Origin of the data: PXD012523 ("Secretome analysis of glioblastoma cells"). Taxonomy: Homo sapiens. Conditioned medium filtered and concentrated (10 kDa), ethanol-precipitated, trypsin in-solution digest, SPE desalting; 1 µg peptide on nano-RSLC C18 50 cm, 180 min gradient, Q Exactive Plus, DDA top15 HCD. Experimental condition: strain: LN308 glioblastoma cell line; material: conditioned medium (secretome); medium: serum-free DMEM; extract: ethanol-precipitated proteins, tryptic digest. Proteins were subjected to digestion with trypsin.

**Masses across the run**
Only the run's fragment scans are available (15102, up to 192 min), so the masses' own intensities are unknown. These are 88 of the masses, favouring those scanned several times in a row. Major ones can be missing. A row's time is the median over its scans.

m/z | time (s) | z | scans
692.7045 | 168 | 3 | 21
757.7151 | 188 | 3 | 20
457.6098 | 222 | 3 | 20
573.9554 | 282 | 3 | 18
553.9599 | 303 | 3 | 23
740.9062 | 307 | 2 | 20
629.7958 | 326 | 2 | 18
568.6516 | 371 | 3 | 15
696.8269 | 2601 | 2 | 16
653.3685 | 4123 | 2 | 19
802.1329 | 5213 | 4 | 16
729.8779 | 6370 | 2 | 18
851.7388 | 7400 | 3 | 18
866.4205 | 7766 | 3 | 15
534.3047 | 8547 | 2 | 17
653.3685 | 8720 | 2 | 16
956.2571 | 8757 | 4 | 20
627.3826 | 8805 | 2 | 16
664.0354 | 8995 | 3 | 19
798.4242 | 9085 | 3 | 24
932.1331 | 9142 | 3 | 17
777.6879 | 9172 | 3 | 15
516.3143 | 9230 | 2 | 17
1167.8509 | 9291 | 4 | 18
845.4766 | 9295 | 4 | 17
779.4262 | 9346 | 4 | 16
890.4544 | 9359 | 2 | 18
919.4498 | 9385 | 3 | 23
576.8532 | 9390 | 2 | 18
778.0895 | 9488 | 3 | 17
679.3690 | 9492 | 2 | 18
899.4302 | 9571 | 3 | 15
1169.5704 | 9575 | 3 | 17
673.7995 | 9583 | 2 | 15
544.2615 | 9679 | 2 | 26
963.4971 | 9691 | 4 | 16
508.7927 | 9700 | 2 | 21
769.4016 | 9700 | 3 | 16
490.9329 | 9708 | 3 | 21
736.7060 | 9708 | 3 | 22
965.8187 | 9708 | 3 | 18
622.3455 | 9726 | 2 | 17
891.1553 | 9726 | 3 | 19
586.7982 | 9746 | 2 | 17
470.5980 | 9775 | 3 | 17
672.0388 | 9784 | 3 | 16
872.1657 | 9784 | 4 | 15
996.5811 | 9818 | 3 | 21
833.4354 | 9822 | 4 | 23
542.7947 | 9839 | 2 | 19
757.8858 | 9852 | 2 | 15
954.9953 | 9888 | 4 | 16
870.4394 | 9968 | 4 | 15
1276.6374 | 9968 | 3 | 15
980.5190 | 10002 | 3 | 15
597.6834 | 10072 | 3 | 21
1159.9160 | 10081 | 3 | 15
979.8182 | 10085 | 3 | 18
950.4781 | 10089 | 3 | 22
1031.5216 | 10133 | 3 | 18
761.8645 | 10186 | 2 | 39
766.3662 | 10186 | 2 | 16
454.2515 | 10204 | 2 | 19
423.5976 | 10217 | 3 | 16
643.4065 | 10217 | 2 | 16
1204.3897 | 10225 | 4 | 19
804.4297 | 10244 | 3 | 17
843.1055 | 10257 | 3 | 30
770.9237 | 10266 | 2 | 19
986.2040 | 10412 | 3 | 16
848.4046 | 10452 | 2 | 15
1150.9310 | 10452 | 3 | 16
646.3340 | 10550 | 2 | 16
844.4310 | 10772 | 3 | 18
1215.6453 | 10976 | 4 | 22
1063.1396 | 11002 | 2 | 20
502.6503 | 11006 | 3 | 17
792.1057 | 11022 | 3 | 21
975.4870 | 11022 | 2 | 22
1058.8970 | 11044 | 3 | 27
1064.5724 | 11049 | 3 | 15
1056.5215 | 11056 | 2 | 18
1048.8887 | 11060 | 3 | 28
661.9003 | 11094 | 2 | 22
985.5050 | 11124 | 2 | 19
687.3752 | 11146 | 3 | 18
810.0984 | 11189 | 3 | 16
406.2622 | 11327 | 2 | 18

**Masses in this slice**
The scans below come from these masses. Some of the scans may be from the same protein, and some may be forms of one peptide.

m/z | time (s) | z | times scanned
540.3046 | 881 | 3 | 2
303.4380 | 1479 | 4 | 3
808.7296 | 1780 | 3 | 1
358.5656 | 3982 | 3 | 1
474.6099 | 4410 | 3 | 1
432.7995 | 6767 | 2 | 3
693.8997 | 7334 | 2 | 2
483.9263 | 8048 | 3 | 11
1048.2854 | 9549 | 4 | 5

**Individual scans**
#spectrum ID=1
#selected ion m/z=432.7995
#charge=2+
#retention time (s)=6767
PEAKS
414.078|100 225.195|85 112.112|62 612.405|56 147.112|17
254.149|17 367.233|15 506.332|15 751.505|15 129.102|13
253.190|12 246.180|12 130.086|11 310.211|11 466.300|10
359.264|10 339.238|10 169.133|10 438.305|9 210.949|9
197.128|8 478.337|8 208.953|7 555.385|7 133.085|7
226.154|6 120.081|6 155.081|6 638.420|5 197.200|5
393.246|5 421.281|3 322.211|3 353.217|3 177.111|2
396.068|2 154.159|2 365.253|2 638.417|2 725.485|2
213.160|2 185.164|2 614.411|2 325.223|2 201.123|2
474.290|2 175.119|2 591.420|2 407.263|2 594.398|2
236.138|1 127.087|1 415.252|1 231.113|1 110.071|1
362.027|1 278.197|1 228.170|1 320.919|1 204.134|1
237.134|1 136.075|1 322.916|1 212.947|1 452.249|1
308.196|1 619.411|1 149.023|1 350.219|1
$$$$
Putative IDs: {"[+26.0157]-LLGPVLVK": "moderate"}
From: Prefoldin subunit 6 (PFDN6, O15212), if the peptide is right
Peaks accounted for:
- 147.112: y1
- 246.180: y2
- 359.264: y3
- 555.385: y5
- 278.197: y5++
- 612.405: y6
- 725.485: y7
- 253.190: b2
- 310.211: b3
- 407.263: b4
- 506.332: b5
- 619.411: b6
- 129.102: y1-H2O
- 130.086: y1-NH3
- 228.170: y2-H2O
- 112.112: a1
- 225.195: a2
- 478.337: a5
- 591.420: a6
- 127.087: internal-GP-CO
- 155.081: internal-GP
- 169.133: internal-PV-CO
- 185.164: internal-VL-CO
- 197.128: internal-PV
- 213.160: internal-VL
- 254.149: internal-GPV
- 367.233: internal-LGPV

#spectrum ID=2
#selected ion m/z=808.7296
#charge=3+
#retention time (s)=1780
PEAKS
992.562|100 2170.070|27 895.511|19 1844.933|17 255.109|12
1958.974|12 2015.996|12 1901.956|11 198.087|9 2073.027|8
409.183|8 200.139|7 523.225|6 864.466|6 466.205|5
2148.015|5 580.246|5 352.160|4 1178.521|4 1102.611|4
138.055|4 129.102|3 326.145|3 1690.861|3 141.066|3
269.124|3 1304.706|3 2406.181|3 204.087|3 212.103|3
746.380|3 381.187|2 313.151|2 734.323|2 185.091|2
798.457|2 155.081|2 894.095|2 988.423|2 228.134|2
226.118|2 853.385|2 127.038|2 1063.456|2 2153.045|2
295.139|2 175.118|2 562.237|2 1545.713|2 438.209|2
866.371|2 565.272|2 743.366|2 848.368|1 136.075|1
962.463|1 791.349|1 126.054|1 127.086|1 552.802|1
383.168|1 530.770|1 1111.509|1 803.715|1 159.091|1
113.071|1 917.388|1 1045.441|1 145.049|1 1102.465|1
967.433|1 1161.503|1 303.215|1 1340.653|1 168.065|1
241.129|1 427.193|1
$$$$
Putative IDs: {"[+26.0157]-GGGGPGGGGPGGGSAGGPSQPPGGGGPGIRK": "high"}
From: Far upstream element-binding protein 2 (KHSRP, Q92945)
Peaks accounted for:
- 303.215: y2
- 798.457: y9
- 895.511: y10
- 992.562: y11
- 1304.706: y14
- 1690.861: y20
- 1844.933: y22
- 1901.956: y23
- 1958.974: y24
- 2015.996: y25
- 2073.027: y26
- 2170.070: y27
- 141.066: b2
- 198.087: b3
- 255.109: b4
- 352.160: b5
- 409.183: b6
- 466.205: b7
- 523.225: b8
- 580.246: b9
- 734.323: b11
- 791.349: b12
- 848.368: b13
- 1063.456: b16
- 129.102: y1-H2O
- 200.139: y3-NH3++
- 2153.045: y27-NH3
- 562.237: b9-H2O
- 917.388: b14-H2O
- 988.423: b15-H2O
- 1045.441: b16-H2O
- 1102.465: b17-H2O
- 113.071: a2
- 381.187: a6
- 438.209: a7
- 127.086: internal-GP-CO
- 155.081: internal-GP
- 185.091: internal-PS
- 212.103: internal-GGP
- 226.118: internal-QP
- 269.124: internal-GGGP
- 295.139: internal-PSQ-H2O
- 313.151: internal-PSQ
- 326.145: internal-PGGGG
- 427.193: internal-PGGGSA

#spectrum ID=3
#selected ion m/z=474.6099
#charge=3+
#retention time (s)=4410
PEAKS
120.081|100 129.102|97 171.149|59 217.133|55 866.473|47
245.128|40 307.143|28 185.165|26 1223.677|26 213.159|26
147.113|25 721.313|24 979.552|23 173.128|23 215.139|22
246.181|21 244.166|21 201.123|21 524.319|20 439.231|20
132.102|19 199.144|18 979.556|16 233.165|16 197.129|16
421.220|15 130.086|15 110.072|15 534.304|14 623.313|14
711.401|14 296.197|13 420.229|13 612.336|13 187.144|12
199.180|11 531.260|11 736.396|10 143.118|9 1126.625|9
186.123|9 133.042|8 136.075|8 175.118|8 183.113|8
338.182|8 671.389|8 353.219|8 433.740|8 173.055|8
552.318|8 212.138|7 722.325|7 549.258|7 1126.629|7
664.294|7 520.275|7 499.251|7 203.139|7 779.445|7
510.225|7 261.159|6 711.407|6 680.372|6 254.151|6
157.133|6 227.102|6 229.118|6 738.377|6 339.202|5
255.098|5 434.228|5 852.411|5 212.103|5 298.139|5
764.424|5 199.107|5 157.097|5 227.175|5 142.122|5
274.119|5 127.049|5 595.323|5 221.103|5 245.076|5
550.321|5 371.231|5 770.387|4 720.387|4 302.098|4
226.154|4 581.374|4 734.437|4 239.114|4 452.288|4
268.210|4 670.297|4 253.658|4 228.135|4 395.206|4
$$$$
Putative IDs: {"VVPFISVEH[+57.0215]IPK": "moderate"}
From: Isoform 2 of GDNF family receptor alpha-1 (GFRA1, P56159-2), if the peptide is right
Peaks accounted for:
- 147.113: y1
- 244.166: y2
- 680.372: y5
- 779.445: y6
- 866.473: y7
- 433.740: y7++
- 979.556: y8
- 1126.625: y9
- 1223.677: y10
- 612.336: y10++
- 199.144: b2
- 296.197: b3
- 129.102: y1-H2O
- 130.086: y1-NH3
- 226.154: y2-H2O
- 534.304: y4-NH3
- 171.149: a2
- 711.407: precursor++
- 110.072: imm(H)
- 120.081: imm(F)

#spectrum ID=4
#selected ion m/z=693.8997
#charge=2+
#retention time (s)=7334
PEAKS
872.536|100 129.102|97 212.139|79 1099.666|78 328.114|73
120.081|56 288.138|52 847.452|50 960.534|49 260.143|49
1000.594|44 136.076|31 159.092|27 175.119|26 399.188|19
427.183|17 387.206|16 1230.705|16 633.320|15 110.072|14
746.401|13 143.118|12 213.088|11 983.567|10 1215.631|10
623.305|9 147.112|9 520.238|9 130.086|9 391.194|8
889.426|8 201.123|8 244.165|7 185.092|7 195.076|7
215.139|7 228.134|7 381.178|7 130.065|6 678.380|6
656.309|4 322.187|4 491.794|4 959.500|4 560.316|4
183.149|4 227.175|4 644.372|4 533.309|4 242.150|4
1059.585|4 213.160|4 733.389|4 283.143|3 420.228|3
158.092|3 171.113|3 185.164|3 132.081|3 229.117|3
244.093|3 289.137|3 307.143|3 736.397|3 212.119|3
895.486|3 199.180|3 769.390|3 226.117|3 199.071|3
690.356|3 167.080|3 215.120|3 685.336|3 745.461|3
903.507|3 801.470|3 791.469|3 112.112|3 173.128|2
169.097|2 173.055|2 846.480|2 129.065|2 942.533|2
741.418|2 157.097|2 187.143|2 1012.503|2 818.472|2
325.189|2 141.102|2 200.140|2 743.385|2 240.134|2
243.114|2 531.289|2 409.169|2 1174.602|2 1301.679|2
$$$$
Putative IDs: {"[+57.0215]-VMVQPINLIFR": "moderate"}
From: Small nuclear ribonucleoprotein E (SNRPE, P62304), if the peptide is right
Peaks accounted for:
- 175.119: y1
- 322.187: y2
- 872.536: y7
- 1000.594: y8
- 1099.666: y9
- 1230.705: y10
- 157.097: b1
- 288.138: b2
- 387.206: b3
- 158.092: y1-NH3
- 983.567: y8-NH3
- 129.102: a1
- 260.143: a2
- 199.180: internal-LI-CO
- 200.140: internal-VQ-CO
- 226.117: internal-QP
- 227.175: internal-LI
- 228.134: internal-VQ
- 325.189: internal-VQP
- 120.081: imm(F)

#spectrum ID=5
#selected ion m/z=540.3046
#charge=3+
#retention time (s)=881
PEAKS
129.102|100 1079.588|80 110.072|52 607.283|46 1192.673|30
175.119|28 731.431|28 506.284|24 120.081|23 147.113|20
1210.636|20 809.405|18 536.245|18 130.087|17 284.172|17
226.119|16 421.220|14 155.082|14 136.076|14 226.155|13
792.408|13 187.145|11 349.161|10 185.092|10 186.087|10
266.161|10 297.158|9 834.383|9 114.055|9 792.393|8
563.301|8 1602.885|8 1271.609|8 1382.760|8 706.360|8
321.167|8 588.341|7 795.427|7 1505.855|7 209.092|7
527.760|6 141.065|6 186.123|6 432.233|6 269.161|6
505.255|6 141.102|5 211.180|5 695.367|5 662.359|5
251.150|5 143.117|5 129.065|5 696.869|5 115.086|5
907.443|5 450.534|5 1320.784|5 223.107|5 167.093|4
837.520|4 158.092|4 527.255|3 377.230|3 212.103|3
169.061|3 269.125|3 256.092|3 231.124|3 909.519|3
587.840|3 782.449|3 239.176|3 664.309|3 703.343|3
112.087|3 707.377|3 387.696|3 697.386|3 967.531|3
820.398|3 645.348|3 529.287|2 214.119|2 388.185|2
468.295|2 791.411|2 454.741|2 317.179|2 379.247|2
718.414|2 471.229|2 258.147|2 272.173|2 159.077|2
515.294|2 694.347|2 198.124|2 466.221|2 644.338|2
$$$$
Putative IDs: {"[+42.0106]-AANKPKGQNSLALHK": "very high"}
From: Ras-related protein Ral-A (RALA, P11233)
Peaks accounted for:
- 147.113: y1
- 284.172: y2
- 468.295: y4
- 782.449: y7
- 967.531: y9
- 1192.673: y11
- 1320.784: y12
- 1505.855: y14
- 114.055: b1
- 185.092: b2
- 214.119: b4++
- 129.102: y1-H2O
- 130.087: y1-NH3
- 266.161: y2-H2O
- 379.247: y3-H2O
- 587.840: y11-H2O++
- 110.072: imm(H)

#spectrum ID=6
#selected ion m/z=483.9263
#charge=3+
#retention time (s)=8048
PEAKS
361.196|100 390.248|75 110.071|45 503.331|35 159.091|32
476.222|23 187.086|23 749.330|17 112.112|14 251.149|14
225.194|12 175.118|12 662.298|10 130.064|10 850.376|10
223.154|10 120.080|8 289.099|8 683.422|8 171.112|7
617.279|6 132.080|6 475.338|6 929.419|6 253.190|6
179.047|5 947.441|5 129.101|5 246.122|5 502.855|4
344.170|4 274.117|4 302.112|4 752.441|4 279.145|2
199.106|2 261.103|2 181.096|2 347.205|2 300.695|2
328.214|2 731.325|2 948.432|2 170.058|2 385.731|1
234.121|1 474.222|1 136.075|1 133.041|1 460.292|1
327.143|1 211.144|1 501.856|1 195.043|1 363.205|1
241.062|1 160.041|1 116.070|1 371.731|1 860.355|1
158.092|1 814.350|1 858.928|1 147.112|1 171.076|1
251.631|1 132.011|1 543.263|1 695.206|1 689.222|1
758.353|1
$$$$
Putative IDs: {"[+26.0157]-ILHLPTSWDWR": "high"}
From: Dipeptidyl peptidase 1 (CTSC, P53634)
Peaks accounted for:
- 175.118: y1
- 361.196: y2
- 476.222: y3
- 662.298: y4
- 749.330: y5
- 850.376: y6
- 474.222: y7++
- 253.190: b2
- 390.248: b3
- 503.331: b4
- 300.695: b5++
- 158.092: y1-NH3
- 344.170: y2-NH3
- 731.325: y5-H2O
- 929.419: y7-H2O
- 683.422: b6-H2O
- 385.731: b7-H2O++
- 112.112: a1
- 225.194: a2
- 475.338: a4
- 171.112: internal-PT-CO
- 181.096: internal-PT-H2O
- 199.106: internal-PT
- 211.144: internal-LP
- 223.154: internal-LH-CO
- 246.122: internal-SW-CO
- 251.149: internal-LH
- 274.117: internal-SW
- 302.112: internal-WD
- 110.071: imm(H)
- 159.091: imm(W)

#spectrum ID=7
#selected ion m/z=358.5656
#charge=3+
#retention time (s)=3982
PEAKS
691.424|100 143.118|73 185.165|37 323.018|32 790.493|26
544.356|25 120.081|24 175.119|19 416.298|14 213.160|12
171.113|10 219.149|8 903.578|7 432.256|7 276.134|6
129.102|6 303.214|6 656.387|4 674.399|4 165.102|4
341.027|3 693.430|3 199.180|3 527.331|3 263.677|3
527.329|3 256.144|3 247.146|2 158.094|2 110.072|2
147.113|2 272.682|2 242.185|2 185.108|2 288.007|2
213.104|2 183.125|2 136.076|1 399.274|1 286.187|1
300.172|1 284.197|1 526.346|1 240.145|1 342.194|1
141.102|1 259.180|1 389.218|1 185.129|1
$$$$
Putative IDs: {"GILVFQLKR": "very high"}
From: Afadin (AFDN, P55196)
Peaks accounted for:
- 175.119: y1
- 303.214: y2
- 416.298: y3
- 544.356: y4
- 272.682: y4++
- 691.424: y5
- 790.493: y6
- 903.578: y7
- 171.113: b2
- 284.197: b3
- 158.094: y1-NH3
- 286.187: y2-NH3
- 399.274: y3-NH3
- 526.346: y4-H2O
- 527.329: y4-NH3
- 674.399: y5-NH3
- 143.118: a2
- 185.165: internal-LV-CO
- 213.160: internal-LV
- 219.149: internal-VF-CO
- 242.185: internal-LK
- 247.146: internal-VF
- 276.134: internal-FQ
- 389.218: internal-FQL
- 120.081: imm(F)

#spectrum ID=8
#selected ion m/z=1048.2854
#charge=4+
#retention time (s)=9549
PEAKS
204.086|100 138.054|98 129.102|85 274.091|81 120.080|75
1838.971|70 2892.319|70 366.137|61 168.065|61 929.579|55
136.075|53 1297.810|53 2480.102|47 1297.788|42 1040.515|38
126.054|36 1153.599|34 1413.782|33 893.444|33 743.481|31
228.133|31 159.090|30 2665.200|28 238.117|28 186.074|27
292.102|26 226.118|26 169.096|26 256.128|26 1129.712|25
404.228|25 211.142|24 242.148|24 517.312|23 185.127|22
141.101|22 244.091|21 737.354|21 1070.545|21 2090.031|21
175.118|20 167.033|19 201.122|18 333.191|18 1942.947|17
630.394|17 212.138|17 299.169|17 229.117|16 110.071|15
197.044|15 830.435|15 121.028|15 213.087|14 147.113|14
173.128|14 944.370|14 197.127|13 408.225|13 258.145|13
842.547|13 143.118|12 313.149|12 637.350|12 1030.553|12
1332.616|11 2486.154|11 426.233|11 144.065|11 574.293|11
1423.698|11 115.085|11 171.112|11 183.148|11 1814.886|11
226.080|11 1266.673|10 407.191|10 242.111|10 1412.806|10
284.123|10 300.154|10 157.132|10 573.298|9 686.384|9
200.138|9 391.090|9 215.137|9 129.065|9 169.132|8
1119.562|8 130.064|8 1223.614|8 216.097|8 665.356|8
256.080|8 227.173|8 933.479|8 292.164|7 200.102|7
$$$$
Putative IDs: {"YKDPQDENKIGIDGIQQFC[+57.0215]DDLALDPASISVLIIAWK via the M+1 peak": "very high"}
From: DCN1-like protein 1 (DCUN1D1, Q96GG9)
Peaks accounted for:
- 147.113: y1
- 333.191: y2
- 404.228: y3
- 517.312: y4
- 630.394: y5
- 743.481: y6
- 842.547: y7
- 929.579: y8
- 1297.788: y12
- 1412.806: y13
- 292.164: b2
- 407.191: b3
- 1814.886: b16
- 1942.947: b17
- 2090.031: b18
- 2480.102: b21
- 1332.616: b23++
- 2892.319: b25
- 129.102: y1-H2O
- 238.117: internal-PAS-H2O
- 256.128: internal-PAS
- 284.123: internal-DPA
- 299.169: internal-GIQ
- 300.154: internal-DLA
- 391.090: internal-C[+57.0215]DD
- 120.080: imm(F)
- 136.075: imm(Y)
- 159.090: imm(W)

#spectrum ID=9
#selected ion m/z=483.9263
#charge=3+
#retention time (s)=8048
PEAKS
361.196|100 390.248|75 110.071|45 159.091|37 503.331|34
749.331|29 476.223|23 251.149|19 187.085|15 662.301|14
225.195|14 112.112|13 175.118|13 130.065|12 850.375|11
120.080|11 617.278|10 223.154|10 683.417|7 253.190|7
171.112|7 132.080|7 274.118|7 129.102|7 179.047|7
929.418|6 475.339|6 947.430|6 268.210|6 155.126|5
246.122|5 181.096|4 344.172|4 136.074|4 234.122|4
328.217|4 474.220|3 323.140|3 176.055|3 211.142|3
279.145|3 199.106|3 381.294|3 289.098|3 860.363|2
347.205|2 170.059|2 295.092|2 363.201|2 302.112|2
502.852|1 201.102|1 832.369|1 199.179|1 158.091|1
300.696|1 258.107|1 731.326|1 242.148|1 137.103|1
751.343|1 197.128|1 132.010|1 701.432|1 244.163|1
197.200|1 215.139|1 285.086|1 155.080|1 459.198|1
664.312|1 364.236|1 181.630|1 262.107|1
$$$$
The same precursor as scan 6 and at about the same time. The peaks in common include that scan's b5++, y1, y2, y3, y4, y5, y6 and y7++.
Putative IDs: {"[+26.0157]-ILHLPTSWDWR": "high"}
From: Dipeptidyl peptidase 1 (CTSC, P53634)
Peaks accounted for:
- 175.118: y1
- 361.196: y2
- 476.223: y3
- 662.301: y4
- 749.331: y5
- 850.375: y6
- 947.430: y7
- 474.220: y7++
- 253.190: b2
- 390.248: b3
- 503.331: b4
- 300.696: b5++
- 701.432: b6
- 158.091: y1-NH3
- 344.172: y2-NH3
- 459.198: y3-NH3
- 323.140: y4-NH3++
- 731.326: y5-H2O
- 832.369: y6-H2O
- 929.418: y7-H2O
- 683.417: b6-H2O
- 112.112: a1
- 225.195: a2
- 475.339: a4
- 171.112: internal-PT-CO
- 181.096: internal-PT-H2O
- 199.106: internal-PT
- 211.142: internal-LP
- 223.154: internal-LH-CO
- 246.122: internal-SW-CO
- 251.149: internal-LH
- 274.118: internal-SW
- 302.112: internal-WD
- 110.071: imm(H)
- 159.091: imm(W)

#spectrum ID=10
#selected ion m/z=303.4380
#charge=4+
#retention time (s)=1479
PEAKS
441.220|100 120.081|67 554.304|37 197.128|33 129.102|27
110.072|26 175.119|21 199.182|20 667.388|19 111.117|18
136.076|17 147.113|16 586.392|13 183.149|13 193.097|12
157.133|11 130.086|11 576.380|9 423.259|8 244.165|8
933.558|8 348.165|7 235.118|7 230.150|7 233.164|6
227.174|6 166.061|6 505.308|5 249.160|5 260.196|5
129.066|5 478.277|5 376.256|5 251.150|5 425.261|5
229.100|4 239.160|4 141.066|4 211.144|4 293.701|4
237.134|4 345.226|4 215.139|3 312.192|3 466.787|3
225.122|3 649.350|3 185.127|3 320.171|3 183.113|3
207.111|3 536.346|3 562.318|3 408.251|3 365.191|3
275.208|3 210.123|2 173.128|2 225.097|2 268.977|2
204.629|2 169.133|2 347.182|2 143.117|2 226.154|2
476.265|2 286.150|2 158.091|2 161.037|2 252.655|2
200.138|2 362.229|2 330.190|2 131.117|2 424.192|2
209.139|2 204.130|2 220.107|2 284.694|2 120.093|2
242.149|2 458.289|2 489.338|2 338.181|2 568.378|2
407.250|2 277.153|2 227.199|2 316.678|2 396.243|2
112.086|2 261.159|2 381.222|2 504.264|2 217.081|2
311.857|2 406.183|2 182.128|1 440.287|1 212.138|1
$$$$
Putative IDs: {"FIQVHPITKK": "very high"}
From: RNA-binding protein 12 (RBM12, Q9NTZ6)
Peaks accounted for:
- 147.113: y1
- 275.208: y2
- 376.256: y3
- 489.338: y4
- 586.392: y5
- 293.701: y5++
- 362.229: y6++
- 261.159: b2
- 129.102: y1-H2O
- 130.086: y1-NH3
- 568.378: y5-H2O
- 284.694: y5-H2O++
- 933.558: y8-NH3
- 466.787: y8-H2O++
- 233.164: a2
- 312.192: internal-PIT
- 365.191: internal-QVH
- 440.287: internal-PITK
- 478.277: internal-IQVH
- 110.072: imm(H)
- 120.081: imm(F)

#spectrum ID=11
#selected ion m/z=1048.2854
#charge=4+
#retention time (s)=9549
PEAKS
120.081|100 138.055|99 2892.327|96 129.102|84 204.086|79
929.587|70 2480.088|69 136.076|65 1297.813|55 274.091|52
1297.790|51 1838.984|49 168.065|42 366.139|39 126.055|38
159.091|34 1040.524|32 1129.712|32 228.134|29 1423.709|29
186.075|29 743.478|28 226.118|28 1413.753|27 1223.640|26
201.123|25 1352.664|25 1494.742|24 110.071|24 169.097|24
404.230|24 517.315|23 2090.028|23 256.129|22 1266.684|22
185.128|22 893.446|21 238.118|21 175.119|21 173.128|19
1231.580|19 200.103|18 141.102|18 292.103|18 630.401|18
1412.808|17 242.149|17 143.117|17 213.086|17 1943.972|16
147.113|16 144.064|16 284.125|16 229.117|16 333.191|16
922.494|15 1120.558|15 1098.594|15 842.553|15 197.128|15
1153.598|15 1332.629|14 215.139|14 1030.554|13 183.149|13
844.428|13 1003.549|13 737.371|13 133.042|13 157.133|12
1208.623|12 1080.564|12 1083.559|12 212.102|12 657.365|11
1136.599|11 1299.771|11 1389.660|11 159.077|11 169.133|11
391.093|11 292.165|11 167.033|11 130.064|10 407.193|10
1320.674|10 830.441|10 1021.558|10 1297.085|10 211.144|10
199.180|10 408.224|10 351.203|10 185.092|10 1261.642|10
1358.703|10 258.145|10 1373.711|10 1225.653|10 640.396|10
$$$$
Putative IDs: {"YKDPQDENKIGIDGIQQFC[+57.0215]DDLALDPASISVLIIAWK via the M+1 peak": "very high"}
From: DCN1-like protein 1 (DCUN1D1, Q96GG9)
Peaks accounted for:
- 147.113: y1
- 333.191: y2
- 404.230: y3
- 517.315: y4
- 630.401: y5
- 743.478: y6
- 842.553: y7
- 929.587: y8
- 1129.712: y10
- 1297.790: y12
- 1412.808: y13
- 1261.642: y34+++
- 292.165: b2
- 407.193: b3
- 1231.580: b10
- 2090.028: b18
- 2480.088: b21
- 1297.085: b22++
- 1332.629: b23++
- 2892.327: b25
- 129.102: y1-H2O
- 640.396: y12-H2O++
- 238.118: internal-PAS-H2O
- 256.129: internal-PAS
- 284.125: internal-DPA
- 391.093: internal-C[+57.0215]DD
- 120.081: imm(F)
- 133.042: imm(C(cam))
- 136.076: imm(Y)
- 159.091: imm(W)

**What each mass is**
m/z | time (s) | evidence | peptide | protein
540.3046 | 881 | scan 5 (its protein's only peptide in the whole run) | [+42.0106]-AANKPKGQNSLALHK | RALA (rests on one peptide)
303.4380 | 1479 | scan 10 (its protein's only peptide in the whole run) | FIQVHPITKK | RBM12 (rests on one peptide)
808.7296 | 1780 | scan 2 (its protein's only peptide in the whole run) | [+26.0157]-GGGGPGGGGPGGGSAGGPSQPPGGGGPGIRK | KHSRP (rests on one peptide)
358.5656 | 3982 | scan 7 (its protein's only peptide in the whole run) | GILVFQLKR | AFDN (rests on one peptide)
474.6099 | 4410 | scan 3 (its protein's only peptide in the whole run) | VVPFISVEH[+57.0215]IPK (uncertain) | GFRA1, if the peptide is right (rests on one peptide)
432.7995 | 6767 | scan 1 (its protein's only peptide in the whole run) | [+26.0157]-LLGPVLVK (uncertain) | PFDN6, if the peptide is right (rests on one peptide)
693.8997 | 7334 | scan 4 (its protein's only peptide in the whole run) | [+57.0215]-VMVQPINLIFR (uncertain) | SNRPE, if the peptide is right (rests on one peptide)
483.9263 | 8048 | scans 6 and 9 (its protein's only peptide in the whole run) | [+26.0157]-ILHLPTSWDWR | CTSC (rests on one peptide)
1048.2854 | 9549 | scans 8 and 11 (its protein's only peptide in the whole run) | YKDPQDENKIGIDGIQQFC[+57.0215]DDLALDPASISVLIIAWK via the M+1 peak | DCUN1D1 (rests on one peptide)